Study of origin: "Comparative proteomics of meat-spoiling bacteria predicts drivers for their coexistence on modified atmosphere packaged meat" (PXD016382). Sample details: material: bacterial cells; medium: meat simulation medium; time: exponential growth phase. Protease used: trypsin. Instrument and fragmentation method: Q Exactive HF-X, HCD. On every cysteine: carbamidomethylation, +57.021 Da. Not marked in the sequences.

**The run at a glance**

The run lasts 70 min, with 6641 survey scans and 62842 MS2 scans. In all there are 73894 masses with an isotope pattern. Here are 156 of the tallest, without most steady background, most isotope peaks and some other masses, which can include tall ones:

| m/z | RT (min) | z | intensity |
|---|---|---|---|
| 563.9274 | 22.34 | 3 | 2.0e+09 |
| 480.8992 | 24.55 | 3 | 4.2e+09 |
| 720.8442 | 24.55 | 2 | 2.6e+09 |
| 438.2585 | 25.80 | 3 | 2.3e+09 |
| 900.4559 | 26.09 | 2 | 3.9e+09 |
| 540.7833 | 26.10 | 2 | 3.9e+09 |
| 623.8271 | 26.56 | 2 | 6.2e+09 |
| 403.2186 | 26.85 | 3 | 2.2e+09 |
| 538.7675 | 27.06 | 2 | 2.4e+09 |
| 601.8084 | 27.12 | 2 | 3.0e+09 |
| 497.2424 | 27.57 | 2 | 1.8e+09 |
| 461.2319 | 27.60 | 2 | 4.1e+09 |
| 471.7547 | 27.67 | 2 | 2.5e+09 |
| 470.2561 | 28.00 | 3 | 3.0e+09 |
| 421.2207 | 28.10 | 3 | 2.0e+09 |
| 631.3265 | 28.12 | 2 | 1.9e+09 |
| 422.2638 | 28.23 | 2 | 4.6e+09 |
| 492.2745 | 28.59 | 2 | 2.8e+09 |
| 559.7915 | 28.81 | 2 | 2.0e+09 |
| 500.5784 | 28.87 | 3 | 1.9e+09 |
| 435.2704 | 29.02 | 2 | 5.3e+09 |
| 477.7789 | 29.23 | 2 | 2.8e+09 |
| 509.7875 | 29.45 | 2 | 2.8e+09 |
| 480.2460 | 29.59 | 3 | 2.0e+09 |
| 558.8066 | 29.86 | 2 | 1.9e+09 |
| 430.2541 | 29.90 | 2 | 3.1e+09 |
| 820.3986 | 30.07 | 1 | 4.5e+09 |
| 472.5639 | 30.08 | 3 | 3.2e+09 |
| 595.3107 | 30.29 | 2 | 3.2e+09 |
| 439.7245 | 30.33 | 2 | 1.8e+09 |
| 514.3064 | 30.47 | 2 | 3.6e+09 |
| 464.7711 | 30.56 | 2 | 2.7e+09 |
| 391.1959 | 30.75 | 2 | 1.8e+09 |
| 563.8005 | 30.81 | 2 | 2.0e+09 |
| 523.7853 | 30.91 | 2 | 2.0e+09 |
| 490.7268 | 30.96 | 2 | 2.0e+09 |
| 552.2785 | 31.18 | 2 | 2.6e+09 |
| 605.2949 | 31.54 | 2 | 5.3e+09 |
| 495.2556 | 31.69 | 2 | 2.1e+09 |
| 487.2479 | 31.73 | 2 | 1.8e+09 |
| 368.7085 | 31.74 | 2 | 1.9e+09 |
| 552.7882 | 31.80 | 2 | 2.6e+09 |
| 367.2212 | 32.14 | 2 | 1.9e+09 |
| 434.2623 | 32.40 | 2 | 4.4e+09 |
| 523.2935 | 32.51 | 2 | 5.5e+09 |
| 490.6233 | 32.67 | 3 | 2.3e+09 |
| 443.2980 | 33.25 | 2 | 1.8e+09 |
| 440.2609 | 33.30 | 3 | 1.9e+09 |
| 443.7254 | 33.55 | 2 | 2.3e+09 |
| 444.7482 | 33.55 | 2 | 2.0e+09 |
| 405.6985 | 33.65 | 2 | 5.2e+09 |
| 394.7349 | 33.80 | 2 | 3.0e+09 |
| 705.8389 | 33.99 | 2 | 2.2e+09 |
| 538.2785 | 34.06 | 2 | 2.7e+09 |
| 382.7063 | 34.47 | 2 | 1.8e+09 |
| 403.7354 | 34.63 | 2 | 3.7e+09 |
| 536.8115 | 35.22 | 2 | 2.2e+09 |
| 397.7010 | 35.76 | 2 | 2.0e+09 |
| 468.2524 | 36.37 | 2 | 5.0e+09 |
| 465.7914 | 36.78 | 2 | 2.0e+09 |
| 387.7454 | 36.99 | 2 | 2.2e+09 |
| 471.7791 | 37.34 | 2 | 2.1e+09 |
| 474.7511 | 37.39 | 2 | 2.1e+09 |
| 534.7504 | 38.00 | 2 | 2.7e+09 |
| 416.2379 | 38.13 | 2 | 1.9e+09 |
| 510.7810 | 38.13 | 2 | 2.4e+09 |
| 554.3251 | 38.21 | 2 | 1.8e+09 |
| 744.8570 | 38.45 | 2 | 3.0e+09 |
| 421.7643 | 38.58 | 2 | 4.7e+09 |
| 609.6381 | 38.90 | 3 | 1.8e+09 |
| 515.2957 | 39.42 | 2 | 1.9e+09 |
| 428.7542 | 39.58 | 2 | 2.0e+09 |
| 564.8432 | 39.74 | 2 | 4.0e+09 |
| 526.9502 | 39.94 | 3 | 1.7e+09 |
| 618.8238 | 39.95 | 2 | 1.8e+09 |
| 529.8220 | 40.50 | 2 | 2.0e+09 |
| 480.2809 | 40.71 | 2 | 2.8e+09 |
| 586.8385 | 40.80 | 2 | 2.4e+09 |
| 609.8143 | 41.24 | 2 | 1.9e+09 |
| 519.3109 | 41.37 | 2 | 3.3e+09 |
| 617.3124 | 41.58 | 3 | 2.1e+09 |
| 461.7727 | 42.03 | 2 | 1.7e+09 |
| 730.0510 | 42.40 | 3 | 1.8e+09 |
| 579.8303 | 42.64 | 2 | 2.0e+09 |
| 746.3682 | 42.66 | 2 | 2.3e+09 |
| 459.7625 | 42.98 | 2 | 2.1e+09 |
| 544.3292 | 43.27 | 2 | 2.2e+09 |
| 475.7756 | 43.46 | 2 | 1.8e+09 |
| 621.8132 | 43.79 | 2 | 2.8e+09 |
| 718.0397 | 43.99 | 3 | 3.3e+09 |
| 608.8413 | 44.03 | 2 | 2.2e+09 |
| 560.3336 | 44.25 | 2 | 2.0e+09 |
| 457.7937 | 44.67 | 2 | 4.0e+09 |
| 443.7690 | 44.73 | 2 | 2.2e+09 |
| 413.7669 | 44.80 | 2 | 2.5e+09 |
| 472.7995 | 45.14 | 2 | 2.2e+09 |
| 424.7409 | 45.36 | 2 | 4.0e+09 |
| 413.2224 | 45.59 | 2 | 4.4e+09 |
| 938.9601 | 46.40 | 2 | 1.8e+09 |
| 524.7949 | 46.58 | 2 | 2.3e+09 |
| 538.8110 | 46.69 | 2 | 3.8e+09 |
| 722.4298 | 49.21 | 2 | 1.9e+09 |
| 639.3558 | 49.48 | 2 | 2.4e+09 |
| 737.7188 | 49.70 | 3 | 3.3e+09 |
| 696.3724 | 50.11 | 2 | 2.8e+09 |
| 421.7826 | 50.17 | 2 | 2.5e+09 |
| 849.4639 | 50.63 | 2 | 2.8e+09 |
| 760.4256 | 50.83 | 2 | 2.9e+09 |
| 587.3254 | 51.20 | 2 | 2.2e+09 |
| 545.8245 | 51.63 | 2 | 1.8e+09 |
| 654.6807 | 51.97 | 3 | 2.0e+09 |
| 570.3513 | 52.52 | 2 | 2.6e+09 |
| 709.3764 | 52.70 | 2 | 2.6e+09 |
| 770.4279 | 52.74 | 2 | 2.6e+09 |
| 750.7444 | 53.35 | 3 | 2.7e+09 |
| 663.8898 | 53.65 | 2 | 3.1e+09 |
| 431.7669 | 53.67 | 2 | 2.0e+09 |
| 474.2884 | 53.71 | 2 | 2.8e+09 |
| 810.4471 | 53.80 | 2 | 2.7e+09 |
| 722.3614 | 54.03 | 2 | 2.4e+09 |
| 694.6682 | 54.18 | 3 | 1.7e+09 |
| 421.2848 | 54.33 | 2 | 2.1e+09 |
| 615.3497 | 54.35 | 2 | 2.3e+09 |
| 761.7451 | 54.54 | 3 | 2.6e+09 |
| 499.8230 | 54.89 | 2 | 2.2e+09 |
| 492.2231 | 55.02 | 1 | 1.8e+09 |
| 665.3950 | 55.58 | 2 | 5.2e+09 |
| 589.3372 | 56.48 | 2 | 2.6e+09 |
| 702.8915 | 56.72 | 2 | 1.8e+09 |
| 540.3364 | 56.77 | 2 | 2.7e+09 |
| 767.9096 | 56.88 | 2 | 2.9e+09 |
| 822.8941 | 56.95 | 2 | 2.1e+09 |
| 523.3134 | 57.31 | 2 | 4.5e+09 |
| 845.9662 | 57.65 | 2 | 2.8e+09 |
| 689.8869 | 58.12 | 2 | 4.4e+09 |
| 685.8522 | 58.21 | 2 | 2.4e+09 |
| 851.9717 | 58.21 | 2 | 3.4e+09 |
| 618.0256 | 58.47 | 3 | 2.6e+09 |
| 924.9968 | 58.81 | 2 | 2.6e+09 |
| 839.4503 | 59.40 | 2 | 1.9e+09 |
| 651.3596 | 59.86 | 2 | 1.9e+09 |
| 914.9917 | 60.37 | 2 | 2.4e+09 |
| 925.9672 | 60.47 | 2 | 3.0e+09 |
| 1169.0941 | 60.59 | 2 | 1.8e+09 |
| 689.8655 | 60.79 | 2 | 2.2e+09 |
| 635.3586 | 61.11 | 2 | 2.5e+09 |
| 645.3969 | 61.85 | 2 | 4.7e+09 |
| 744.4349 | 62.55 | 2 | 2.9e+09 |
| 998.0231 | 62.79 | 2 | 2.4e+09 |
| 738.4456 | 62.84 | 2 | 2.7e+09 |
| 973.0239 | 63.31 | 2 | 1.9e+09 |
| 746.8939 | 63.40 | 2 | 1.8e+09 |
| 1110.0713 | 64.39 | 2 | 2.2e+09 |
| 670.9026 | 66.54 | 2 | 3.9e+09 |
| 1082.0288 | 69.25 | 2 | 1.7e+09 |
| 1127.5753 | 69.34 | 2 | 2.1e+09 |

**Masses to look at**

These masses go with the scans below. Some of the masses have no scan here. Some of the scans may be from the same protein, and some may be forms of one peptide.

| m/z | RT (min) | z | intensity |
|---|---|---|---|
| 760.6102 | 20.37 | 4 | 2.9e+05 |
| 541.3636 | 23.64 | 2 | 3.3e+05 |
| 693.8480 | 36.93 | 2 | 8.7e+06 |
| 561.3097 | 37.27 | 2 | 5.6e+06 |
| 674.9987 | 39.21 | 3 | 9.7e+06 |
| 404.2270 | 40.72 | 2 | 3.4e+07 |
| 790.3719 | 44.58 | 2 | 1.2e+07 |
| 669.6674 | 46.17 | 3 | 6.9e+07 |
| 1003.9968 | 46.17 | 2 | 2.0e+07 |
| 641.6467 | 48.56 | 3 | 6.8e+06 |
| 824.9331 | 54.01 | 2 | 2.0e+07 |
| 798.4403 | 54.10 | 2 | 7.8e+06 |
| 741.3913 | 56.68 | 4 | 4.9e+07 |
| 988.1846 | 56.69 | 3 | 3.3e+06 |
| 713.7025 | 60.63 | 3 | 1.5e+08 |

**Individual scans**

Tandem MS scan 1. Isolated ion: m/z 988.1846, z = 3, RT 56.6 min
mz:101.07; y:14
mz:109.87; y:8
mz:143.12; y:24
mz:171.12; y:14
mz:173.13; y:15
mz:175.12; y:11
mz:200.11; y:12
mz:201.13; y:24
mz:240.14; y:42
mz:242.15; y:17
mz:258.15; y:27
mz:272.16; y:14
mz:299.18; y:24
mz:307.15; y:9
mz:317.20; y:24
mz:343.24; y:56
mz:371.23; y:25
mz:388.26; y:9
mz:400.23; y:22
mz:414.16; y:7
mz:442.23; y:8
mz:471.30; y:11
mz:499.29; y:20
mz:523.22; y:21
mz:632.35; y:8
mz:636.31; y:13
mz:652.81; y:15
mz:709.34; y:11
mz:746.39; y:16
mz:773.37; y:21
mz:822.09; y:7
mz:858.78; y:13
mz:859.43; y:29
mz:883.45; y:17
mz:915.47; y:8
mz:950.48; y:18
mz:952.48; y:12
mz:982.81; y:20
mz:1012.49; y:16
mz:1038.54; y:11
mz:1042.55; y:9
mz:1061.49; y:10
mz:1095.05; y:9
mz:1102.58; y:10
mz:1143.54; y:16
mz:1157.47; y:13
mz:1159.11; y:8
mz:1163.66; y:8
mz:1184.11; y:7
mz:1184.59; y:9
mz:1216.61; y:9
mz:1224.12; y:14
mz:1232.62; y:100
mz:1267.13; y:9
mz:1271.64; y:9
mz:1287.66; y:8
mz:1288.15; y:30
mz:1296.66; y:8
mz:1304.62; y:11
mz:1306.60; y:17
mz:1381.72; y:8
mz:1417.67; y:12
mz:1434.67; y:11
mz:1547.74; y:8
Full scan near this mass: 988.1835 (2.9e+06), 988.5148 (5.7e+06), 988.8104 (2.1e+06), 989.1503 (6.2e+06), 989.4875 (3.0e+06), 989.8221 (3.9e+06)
Matched peaks: 1232.62 is y22^2 | 343.24 is a4 | 240.14 is b3-H2O | 1288.15 is y23-NH3^2 | 258.15 is b3 | 371.23 is b4 | 299.18 is int(GIQ) | 201.13 is b2 | 143.12 is int(GI-CO) | 400.23 is int(TGIQ) | 523.22 is y4 | 773.37 is y6 | 499.29 is b5 | 242.15 is int(IQ) | 173.13 is a2 | 171.12 is int(GI) | 1224.12 is y22-NH3^2 | 101.07 is immonium Q | 272.16 is int(TGI) | 636.31 is y5 | 952.48 is b18-NH3^2 | 471.30 is a5 | 1038.54 is y18^2 | 1102.58 is y20^2 | 307.15 is y2 | 1042.55 is y9 | 1296.66 is y23^2 | 915.47 is y16^2 | 1381.72 is y25^2 | 1287.66 is y23-H2O^2 | 1184.11 is y21^2
Proposed sequence: VTGIQPYGAFVSLDKDTQGLVHISECK (confident)
Likely also present: DSGTATDKDAVSVGILQYMEHNSLDAAR, 3+, precursor 988.82. Ions: 175.12 is y1 | 317.20 is y3 | 632.35 is y6 | 746.39 is y7 | 883.45 is y8 | 1012.49 is y9 | 1061.49 is b11 | 1143.54 is y10 | 1304.62 is b14 | 1306.60 is y11 | 1434.67 is y12 | 1547.74 is y13

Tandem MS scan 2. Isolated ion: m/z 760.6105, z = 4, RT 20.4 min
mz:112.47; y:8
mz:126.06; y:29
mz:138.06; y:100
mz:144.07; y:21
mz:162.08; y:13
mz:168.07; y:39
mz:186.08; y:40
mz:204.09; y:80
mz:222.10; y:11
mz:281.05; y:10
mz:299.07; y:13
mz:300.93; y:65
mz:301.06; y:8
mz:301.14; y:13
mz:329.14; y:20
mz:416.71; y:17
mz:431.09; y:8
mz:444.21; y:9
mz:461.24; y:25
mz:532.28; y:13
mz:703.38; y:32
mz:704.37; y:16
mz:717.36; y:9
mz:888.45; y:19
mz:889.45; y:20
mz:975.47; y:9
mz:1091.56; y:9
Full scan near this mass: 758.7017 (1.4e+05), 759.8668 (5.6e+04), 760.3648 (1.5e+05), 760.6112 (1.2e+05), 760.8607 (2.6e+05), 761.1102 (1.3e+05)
Matched peaks: nothing assigned
Proposed sequence: no confident match

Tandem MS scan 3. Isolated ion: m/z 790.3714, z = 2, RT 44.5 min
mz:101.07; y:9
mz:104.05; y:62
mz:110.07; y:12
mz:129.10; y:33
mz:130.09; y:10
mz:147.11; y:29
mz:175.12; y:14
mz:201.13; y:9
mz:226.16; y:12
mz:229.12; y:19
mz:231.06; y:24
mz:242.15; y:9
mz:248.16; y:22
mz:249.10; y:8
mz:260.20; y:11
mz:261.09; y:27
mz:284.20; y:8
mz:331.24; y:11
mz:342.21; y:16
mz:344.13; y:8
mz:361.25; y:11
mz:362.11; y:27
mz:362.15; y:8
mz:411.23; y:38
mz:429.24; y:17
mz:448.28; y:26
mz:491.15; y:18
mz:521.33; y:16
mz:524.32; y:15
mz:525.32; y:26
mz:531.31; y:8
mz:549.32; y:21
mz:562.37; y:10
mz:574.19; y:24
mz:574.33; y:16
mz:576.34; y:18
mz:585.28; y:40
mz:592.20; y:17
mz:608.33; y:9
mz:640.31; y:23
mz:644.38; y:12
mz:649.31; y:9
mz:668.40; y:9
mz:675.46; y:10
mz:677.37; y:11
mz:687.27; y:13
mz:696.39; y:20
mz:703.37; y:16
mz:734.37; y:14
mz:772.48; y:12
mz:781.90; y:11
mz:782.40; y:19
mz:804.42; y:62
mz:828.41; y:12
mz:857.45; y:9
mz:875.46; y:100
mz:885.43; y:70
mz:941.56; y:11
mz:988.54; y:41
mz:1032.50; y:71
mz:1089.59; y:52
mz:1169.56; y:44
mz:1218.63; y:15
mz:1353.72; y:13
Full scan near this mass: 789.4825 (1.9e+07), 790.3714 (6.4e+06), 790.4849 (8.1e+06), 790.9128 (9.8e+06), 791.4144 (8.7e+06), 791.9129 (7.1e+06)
Matched peaks: 875.46 is y8 | 804.42 is y7 | 104.05 is immonium M | 1089.59 is y10 | 988.54 is y9 | 129.10 is y1-H2O | 147.11 is y1 | 362.11 is b3 | 231.06 is b2 | 574.19 is b5-H2O | 491.15 is b4 | 592.20 is b5 | 703.37 is y6 | 574.33 is y5 | 1218.63 is y11 | 687.27 is b6-H2O | 260.20 is y2 | 331.24 is y3 | 130.09 is y1-NH3 | 857.45 is y8-H2O | 344.13 is int(MET-H2O) | 362.15 is int(MET)
Proposed sequence: DDMETLATENEAIK (confident)
Likely also present: LGIQHFGGYSQFAR, 2+, precursor 790.91. Ions: 175.12 is y1 | 284.20 is b3 | 549.32 is b5 | 608.33 is y5 | 696.39 is b6 | 828.41 is y7 | 885.43 is y8 | 1032.50 is y9 | 1169.56 is y10

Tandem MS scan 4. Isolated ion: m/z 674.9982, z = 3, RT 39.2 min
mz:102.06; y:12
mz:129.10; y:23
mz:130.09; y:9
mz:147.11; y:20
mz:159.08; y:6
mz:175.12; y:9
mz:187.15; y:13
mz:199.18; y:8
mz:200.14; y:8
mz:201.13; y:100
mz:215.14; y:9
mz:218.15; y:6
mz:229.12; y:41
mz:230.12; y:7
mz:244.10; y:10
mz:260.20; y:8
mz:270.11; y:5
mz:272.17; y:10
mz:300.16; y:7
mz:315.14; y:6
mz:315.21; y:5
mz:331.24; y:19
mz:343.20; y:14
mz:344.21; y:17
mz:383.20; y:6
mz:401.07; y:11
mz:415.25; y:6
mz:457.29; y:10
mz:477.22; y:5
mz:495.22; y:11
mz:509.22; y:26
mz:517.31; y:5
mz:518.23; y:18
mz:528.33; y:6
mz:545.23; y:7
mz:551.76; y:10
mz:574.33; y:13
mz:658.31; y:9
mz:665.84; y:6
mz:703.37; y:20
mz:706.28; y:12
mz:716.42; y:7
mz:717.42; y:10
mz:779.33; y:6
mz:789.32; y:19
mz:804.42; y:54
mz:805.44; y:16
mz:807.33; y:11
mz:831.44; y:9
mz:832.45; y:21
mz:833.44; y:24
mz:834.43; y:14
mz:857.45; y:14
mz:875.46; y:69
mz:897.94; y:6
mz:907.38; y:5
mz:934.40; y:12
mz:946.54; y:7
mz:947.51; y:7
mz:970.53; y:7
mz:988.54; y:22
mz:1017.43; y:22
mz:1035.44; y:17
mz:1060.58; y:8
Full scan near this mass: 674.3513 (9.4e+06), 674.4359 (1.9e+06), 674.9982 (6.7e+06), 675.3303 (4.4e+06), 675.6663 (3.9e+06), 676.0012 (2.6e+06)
Compared with scan 3, this peptide measures about 443.24 Da heavier. Shared peaks include scan 3's y1, y2, y3, y5, y6, y7, y8 and y9. Moved by the same mass: that scan's b4 to 934.40 (b8 here), b5 to 1035.44 (b9 here).
Matched peaks: 201.13 is a2 | 875.46 is y8 | 804.42 is y7 | 229.12 is b2 | 509.22 is b9-H2O^2 | 129.10 is y1-H2O | 1017.43 is b9-H2O | 988.54 is y9 | 147.11 is y1 | 703.37 is y6 | 331.24 is y3 | 518.23 is b9^2 | 1035.44 is b9 | 857.45 is y8-H2O | 574.33 is y5 | 187.15 is int(TL-CO) | 934.40 is b8 | 102.06 is immonium E | 244.10 is int(EN) | 215.14 is int(TL) | 658.31 is b6 | 130.09 is y1-NH3 | 260.20 is y2 | 200.14 is int(AK) | 300.16 is b3 | 970.53 is y9-H2O | 315.14 is int(NEA) | 897.94 is y16^2
Proposed sequence: DIAKDDM[Oxidation]ETLATENEAIK (confident)

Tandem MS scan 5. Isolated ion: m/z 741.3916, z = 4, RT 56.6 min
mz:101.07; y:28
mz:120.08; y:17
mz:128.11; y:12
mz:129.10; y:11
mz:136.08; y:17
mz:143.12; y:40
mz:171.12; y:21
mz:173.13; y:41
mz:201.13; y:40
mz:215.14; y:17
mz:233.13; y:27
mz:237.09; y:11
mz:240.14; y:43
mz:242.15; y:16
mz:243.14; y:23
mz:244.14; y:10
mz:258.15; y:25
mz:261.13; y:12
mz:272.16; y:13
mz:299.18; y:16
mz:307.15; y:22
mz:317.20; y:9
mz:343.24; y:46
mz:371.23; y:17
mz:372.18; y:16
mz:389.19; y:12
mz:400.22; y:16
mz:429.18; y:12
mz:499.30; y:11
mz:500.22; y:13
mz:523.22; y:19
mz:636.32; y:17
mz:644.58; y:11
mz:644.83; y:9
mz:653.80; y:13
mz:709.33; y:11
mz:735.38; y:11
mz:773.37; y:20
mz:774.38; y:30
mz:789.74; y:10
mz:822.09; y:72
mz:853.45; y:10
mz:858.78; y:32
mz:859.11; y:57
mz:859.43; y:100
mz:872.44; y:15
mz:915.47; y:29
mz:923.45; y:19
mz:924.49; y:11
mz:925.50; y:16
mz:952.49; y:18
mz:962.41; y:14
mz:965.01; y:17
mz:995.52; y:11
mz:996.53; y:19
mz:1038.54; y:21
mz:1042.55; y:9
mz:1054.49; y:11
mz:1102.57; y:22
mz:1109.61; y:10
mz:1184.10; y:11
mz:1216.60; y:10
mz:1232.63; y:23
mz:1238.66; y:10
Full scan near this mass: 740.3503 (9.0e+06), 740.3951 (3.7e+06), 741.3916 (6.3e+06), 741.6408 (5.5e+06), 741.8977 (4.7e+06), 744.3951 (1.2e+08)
The same neutral mass as scan 1, at another charge and at about the same time. Shared peaks include scan 1's y5, y6, y9, y16^2, y18^2, y20^2, y21^2 and y22^2.
Matched peaks: 822.09 is y22^3 | 343.24 is a4 | 240.14 is b3-H2O | 173.13 is a2 | 143.12 is int(GI-CO) | 201.13 is b2 | 915.47 is y16^2 | 101.07 is immonium Q | 233.13 is int(PY-CO) | 258.15 is b3 | 1232.63 is y22^2 | 1102.57 is y20^2 | 307.15 is y2 | 171.12 is int(GI) | 1038.54 is y18^2 | 773.37 is y6 | 523.22 is y4 | 952.49 is b18-NH3^2 | 120.08 is immonium F | 636.32 is y5 | 371.23 is b4 | 136.08 is immonium Y | 965.01 is y17^2 | 242.15 is int(IQ) | 400.22 is int(TGIQ) | 299.18 is int(GIQ) | 872.44 is y7 | 272.16 is int(TGI) | 389.19 is int(QPY) | 261.13 is int(PY) | 129.10 is y1-H2O | 499.30 is b5 | 1184.10 is y21^2 | 735.38 is y20^3 | 789.74 is y21^3 | 1042.55 is y9
Proposed sequence: VTGIQPYGAFVSLDKDTQGLVHISECK (confident)

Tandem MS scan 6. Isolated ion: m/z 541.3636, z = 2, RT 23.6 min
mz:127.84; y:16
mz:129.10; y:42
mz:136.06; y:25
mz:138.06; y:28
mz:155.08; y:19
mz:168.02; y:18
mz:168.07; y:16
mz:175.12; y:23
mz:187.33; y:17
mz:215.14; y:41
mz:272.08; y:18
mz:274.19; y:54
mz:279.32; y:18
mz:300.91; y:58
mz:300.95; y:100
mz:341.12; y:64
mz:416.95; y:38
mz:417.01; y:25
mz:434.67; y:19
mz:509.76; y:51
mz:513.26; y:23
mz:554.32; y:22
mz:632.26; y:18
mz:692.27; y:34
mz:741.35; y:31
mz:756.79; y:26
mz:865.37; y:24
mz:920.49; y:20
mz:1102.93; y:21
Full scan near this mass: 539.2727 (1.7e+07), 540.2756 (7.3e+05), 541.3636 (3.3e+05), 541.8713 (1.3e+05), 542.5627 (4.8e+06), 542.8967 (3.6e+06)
Matched peaks: nothing assigned
Proposed sequence: unknown

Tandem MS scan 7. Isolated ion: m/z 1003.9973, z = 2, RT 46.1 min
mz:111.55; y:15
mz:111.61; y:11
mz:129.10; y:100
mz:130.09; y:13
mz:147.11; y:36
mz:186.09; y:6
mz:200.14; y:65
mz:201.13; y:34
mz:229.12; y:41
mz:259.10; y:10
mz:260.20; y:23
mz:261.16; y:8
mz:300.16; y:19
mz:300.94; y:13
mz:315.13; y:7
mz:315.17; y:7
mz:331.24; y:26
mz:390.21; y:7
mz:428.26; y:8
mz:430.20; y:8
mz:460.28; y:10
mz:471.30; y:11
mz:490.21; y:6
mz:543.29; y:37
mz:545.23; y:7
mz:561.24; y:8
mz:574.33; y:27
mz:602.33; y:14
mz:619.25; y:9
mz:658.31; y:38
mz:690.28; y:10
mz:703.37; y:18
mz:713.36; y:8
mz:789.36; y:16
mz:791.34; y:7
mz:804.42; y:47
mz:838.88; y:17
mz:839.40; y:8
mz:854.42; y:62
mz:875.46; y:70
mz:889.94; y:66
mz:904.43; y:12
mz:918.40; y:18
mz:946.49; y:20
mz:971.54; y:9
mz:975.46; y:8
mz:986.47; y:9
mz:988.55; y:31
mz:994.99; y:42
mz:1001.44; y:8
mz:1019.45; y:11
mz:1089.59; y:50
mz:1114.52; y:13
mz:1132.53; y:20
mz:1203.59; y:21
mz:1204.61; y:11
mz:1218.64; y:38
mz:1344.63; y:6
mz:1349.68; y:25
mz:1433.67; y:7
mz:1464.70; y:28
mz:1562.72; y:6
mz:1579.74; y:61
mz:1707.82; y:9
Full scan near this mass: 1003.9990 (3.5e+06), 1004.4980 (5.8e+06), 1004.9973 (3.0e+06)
Compared with scan 4, the neutral mass is about 15.99 Da lighter. The peaks in common include scan 4's y1, y2, y3, y5, y6, y7, y8 and y9. Moved by the same mass, divided by the ion's charge: scan 4's b8 to 918.40, b9 to 1019.45, y16^2 to 889.94.
Matched peaks: 129.10 is y1-H2O | 875.46 is y8 | 889.94 is y16^2 | 200.14 is int(AK) | 854.42 is y15^2 | 1579.74 is y14 | 1089.59 is y10 | 804.42 is y7 | 994.99 is parent-H2O^2 | 229.12 is b2 | 1218.64 is y11 | 658.31 is b6 | 543.29 is b5 | 147.11 is y1 | 201.13 is a2 | 988.55 is y9 | 1464.70 is y13 | 574.33 is y5 | 331.24 is y3 | 1349.68 is y12 | 260.20 is y2 | 946.49 is y17^2 | 1132.53 is b10 | 300.16 is b3 | 703.37 is y6 | 918.40 is b8 | 838.88 is b15^2 | 789.36 is b7 | 1114.52 is b10-H2O | 130.09 is y1-NH3 | 1019.45 is b9 | 460.28 is y4 | 1707.82 is y15 | 430.20 is int(AKDD) | 1001.44 is b9-H2O | 315.17 is int(AKD) | 1433.67 is b13 | 315.13 is int(NEA) | 490.21 is int(KDDM) | 1562.72 is y14-NH3
Proposed sequence: DIAKDDMETLATENEAIK (confident)

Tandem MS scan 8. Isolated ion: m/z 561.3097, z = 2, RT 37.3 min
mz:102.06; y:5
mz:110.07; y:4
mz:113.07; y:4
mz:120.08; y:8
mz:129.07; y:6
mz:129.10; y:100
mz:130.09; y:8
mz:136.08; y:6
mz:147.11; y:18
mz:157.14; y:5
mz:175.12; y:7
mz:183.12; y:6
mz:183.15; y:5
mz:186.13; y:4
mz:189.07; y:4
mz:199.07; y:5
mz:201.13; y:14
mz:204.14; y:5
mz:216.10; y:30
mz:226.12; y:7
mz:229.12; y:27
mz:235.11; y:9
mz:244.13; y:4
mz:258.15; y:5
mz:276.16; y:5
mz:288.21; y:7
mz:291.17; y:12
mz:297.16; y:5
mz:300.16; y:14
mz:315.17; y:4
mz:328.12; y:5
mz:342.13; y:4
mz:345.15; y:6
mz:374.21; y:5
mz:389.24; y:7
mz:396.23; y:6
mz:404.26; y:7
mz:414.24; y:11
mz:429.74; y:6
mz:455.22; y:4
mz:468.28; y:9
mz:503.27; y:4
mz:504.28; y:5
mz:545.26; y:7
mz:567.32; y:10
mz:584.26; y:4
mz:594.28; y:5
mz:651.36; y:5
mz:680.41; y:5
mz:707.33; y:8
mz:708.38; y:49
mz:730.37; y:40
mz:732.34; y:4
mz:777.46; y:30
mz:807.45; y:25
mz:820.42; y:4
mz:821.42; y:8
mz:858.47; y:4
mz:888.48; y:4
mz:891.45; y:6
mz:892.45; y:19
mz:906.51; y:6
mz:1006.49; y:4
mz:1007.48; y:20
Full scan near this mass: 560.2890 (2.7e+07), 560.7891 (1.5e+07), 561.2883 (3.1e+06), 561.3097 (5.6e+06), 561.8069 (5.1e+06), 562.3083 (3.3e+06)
Matched peaks: 708.38 is y6 | 807.45 is y7 | 414.24 is b4 | 468.28 is y8^2 | 120.08 is immonium F | 175.12 is y1 | 288.21 is y2 | 396.23 is b4-H2O | 504.28 is y4 | 297.16 is b3-H2O | 102.06 is immonium E | 651.36 is y5 | 315.17 is b3
Proposed sequence: ADKVGFESLR (confident)

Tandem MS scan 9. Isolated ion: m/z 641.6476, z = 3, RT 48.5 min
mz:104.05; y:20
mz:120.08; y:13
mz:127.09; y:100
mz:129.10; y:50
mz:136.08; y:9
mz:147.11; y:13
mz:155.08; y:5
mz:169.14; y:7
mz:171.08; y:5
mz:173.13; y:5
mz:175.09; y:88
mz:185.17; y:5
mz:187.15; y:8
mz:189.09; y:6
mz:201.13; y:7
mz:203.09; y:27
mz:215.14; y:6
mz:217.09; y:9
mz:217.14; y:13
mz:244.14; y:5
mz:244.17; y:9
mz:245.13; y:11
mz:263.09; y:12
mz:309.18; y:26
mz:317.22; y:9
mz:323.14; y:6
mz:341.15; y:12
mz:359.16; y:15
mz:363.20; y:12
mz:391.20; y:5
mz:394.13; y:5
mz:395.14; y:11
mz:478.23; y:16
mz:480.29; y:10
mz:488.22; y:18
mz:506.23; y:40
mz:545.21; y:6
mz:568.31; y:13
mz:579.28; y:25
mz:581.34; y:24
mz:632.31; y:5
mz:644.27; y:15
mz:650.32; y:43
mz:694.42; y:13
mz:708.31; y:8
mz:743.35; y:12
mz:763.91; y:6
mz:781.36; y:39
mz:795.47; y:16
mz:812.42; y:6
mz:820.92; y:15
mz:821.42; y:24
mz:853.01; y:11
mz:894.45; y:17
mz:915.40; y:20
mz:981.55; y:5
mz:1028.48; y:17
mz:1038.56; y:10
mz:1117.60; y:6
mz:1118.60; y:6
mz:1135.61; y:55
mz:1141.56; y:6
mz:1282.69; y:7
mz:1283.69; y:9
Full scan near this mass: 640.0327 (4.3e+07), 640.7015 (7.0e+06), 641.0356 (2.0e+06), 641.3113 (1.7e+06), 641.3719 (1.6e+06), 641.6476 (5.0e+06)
Matched peaks: nothing assigned
Proposed sequence: unassigned

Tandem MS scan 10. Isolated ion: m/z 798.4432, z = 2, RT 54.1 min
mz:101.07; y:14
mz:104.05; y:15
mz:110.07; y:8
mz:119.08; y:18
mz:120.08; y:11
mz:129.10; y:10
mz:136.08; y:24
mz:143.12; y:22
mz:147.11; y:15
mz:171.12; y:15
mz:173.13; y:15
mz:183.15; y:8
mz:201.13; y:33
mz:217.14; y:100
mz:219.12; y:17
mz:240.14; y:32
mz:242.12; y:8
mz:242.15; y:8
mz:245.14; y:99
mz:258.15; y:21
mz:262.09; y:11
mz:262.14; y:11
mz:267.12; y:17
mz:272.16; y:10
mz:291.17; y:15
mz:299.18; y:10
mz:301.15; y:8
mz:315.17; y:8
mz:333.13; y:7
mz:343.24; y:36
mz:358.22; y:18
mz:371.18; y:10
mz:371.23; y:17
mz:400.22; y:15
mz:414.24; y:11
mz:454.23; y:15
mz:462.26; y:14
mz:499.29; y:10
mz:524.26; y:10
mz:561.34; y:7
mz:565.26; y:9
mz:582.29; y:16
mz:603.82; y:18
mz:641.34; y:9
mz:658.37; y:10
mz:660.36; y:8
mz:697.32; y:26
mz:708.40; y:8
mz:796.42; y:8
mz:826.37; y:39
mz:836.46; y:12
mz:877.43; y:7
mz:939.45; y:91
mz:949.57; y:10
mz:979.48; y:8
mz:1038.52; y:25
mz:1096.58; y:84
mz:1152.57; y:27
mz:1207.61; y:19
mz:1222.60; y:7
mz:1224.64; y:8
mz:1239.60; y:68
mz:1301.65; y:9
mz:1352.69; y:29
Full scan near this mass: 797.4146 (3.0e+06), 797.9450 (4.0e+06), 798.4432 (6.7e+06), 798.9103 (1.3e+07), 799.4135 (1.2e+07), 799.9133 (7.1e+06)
Matched peaks: 1096.58 is y10 | 343.24 is a4 | 201.13 is b2 | 240.14 is b3-H2O | 136.08 is immonium Y | 258.15 is b3 | 1207.61 is y11-NH3 | 603.82 is y11-H2O^2 | 371.23 is b4 | 400.22 is int(TGIQ) | 147.11 is y1 | 173.13 is a2 | 462.26 is y4 | 101.07 is immonium Q | 836.46 is y8 | 262.14 is y2 | 120.08 is immonium F | 299.18 is int(GIQ) | 272.16 is int(TGI) | 129.10 is y1-H2O | 499.29 is b5 | 708.40 is y6 | 660.36 is y12-H2O^2 | 1224.64 is y11 | 561.34 is y5
Proposed sequence: VTGIQPYGAFVSLDK picked at isotope +1 (confident)

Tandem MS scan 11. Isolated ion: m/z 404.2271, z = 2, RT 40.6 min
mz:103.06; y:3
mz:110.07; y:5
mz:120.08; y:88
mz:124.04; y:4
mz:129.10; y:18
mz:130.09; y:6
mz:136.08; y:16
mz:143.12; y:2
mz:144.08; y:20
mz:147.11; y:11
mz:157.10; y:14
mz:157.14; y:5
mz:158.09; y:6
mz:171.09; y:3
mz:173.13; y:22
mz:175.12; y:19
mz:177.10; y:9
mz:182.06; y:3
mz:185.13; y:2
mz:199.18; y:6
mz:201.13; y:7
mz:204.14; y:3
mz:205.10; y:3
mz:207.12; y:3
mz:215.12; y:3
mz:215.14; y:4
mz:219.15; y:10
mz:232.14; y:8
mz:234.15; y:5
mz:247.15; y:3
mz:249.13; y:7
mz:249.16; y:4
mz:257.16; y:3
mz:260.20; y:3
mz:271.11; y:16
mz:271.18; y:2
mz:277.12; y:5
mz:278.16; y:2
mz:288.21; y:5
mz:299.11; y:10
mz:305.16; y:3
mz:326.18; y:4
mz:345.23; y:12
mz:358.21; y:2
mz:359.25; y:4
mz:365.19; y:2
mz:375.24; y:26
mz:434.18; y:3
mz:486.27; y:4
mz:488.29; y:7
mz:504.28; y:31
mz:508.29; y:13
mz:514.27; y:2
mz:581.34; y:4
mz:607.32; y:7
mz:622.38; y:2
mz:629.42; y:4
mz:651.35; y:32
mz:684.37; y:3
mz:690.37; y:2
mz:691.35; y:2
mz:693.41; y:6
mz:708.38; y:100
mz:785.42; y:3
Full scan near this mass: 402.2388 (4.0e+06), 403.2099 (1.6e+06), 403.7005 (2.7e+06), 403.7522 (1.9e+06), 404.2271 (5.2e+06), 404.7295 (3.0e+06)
Against scan 8, this peptide measures about 314.17 Da lighter. Recurring here: that scan's y1, y2, y4, y5 and y6.
Matched peaks: 708.38 is y6 | 120.08 is immonium F | 651.35 is y5 | 504.28 is y4 | 375.24 is y3 | 173.13 is int(SL-CO) | 175.12 is y1 | 129.10 is a2 | 157.10 is b2 | 177.10 is int(GF-CO) | 201.13 is int(SL) | 249.13 is int(FE-CO) | 158.09 is y1-NH3 | 277.12 is int(FE) | 288.21 is y2 | 326.18 is y5^2 | 486.27 is y4-H2O | 205.10 is int(GF) | 691.35 is y6-NH3 | 358.21 is y3-NH3 | 690.37 is y6-H2O | 271.18 is y2-NH3
Proposed sequence: VGFESLR (confident)

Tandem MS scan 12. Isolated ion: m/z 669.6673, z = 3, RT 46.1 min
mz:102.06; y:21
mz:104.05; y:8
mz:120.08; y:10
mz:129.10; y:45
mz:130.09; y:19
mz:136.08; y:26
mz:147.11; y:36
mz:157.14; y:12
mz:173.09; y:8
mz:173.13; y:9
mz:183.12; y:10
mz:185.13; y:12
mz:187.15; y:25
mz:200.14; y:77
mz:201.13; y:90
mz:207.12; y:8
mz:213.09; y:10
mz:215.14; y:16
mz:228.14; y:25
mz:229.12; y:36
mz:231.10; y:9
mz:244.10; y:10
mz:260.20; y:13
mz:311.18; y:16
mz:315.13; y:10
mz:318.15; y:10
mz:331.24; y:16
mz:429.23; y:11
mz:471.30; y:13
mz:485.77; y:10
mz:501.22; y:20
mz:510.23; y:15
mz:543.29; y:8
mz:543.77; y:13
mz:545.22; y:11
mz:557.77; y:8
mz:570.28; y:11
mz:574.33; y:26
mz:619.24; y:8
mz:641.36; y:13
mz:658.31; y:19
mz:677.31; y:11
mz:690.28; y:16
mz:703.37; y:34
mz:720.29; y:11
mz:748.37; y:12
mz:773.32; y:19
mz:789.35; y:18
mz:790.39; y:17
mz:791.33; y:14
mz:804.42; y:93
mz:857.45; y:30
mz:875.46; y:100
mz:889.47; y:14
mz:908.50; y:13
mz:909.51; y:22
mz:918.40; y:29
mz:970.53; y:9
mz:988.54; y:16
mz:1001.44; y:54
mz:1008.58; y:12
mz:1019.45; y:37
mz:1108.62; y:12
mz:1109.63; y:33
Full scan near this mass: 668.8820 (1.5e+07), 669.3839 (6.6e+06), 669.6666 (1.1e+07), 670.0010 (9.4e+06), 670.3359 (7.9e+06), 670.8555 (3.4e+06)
Same neutral mass as scan 7, at another charge and at about the same time. The peaks in common include that scan's y1, y2, y3, y5, y6, y7, y8 and y9.
Matched peaks: 875.46 is y8 | 804.42 is y7 | 201.13 is a2 | 200.14 is int(AK) | 1001.44 is b9-H2O | 129.10 is y1-H2O | 1019.45 is b9 | 229.12 is b2 | 147.11 is y1 | 703.37 is y6 | 857.45 is y8-H2O | 918.40 is b8 | 574.33 is y5 | 187.15 is int(TL-CO) | 102.06 is immonium E | 501.22 is b9-H2O^2 | 658.31 is b6 | 130.09 is y1-NH3 | 789.35 is b7 | 215.14 is int(TL) | 331.24 is y3 | 988.54 is y9 | 510.23 is b9^2 | 260.20 is y2 | 185.13 is int(IA) | 157.14 is int(IA-CO) | 429.23 is y8-H2O^2 | 213.09 is int(ET-H2O) | 485.77 is y9-H2O^2 | 315.13 is int(NEA) | 244.10 is int(EN) | 970.53 is y9-H2O | 231.10 is int(ET) | 104.05 is immonium M | 173.09 is int(AT) | 543.29 is b5 | 557.77 is b10-H2O^2
Proposed sequence: DIAKDDMETLATENEAIK (confident)

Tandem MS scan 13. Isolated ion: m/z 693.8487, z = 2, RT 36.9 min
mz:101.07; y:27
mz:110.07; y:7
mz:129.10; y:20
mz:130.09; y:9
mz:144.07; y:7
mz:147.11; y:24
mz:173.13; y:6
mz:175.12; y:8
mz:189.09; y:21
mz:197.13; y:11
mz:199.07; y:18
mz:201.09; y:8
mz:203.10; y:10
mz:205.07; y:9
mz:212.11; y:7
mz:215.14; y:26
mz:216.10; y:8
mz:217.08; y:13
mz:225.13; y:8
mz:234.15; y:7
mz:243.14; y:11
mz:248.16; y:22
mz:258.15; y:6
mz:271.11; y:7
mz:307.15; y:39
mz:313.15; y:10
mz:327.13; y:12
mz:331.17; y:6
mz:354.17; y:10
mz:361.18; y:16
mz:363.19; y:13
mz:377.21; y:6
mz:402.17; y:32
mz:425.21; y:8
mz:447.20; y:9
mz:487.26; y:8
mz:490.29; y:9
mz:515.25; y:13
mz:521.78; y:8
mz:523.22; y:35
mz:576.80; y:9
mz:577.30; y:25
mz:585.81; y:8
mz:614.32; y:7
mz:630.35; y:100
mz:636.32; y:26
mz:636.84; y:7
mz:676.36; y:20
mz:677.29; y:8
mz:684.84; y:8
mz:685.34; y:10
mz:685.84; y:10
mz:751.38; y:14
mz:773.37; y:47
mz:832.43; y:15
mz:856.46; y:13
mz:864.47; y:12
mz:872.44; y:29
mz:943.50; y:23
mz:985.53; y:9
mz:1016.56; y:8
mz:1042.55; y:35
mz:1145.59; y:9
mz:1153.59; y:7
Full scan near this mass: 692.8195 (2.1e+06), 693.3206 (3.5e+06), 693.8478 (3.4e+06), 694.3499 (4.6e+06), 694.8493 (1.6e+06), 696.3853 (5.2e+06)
Relative to scan 1, this peptide measures about 1575.85 Da lighter. Shared peaks include scan 1's y2, y4, y5, y6 and y9.
Matched peaks: 773.37 is y6 | 307.15 is y2 | 1042.55 is y9 | 523.22 is y4 | 402.17 is b4 | 872.44 is y7 | 101.07 is immonium Q | 636.32 is y5 | 577.30 is y10-NH3^2 | 147.11 is y1 | 189.09 is a2 | 129.10 is y1-H2O | 199.07 is b2-H2O | 751.38 is b7 | 217.08 is b2 | 515.25 is b5 | 327.13 is b3-H2O | 864.47 is b8 | 685.84 is parent-NH3^2+i | 685.34 is parent-NH3^2 | 576.80 is y10-H2O^2 | 985.53 is y8 | 130.09 is y1-NH3 | 684.84 is parent-H2O^2 | 521.78 is y9^2 | 487.26 is a5 | 585.81 is y10^2 | 1153.59 is y10-NH3 | 110.07 is immonium H | 614.32 is b6
Proposed sequence: DTQGLVHISECK (confident)

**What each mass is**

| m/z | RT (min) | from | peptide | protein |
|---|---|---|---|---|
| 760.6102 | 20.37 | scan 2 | unlabelled | - |
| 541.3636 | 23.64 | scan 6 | unlabelled | - |
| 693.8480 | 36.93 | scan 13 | DTQGLVHISECK | CvfD/Ygs/GSP13 family RNA-binding post-transcriptional regulator (A0AAW9JR50) |
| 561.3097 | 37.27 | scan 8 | ADKVGFESLR | CvfD/Ygs/GSP13 family RNA-binding post-transcriptional regulator (A0AAW9JR50) |
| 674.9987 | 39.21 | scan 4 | DIAKDDM[Oxidation]ETLATENEAIK | leuS |
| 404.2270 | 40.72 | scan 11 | VGFESLR | CvfD/Ygs/GSP13 family RNA-binding post-transcriptional regulator (A0AAW9JR50) |
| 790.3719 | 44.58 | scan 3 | DDMETLATENEAIK | leuS |
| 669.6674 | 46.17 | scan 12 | DIAKDDMETLATENEAIK | leuS |
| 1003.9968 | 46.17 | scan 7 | DIAKDDMETLATENEAIK | leuS |
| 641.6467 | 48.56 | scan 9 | unlabelled | - |
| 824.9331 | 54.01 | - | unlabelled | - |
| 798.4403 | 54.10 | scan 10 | VTGIQPYGAFVSLDK picked at isotope +1 | CvfD/Ygs/GSP13 family RNA-binding post-transcriptional regulator (A0AAW9JR50) |
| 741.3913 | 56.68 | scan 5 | VTGIQPYGAFVSLDKDTQGLVHISECK | CvfD/Ygs/GSP13 family RNA-binding post-transcriptional regulator (A0AAW9JR50) |
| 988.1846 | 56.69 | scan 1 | VTGIQPYGAFVSLDKDTQGLVHISECK | CvfD/Ygs/GSP13 family RNA-binding post-transcriptional regulator (A0AAW9JR50) |
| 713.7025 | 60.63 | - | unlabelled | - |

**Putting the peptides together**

- Scans 1, 5, 8, 10, 11 and 13: 5 peptides of CvfD/Ygs/GSP13 family RNA-binding post-transcriptional regulator (RAK27_00020, A0AAW9JR50). These scans cover residues 13-39 and 97-106 of its 125 residues.
- Scans 3, 4, 7 and 12: 2 peptides of Leucine--tRNA ligase (leuS, A0AAW9K734). These scans cover residues 763-780 of its 804 residues.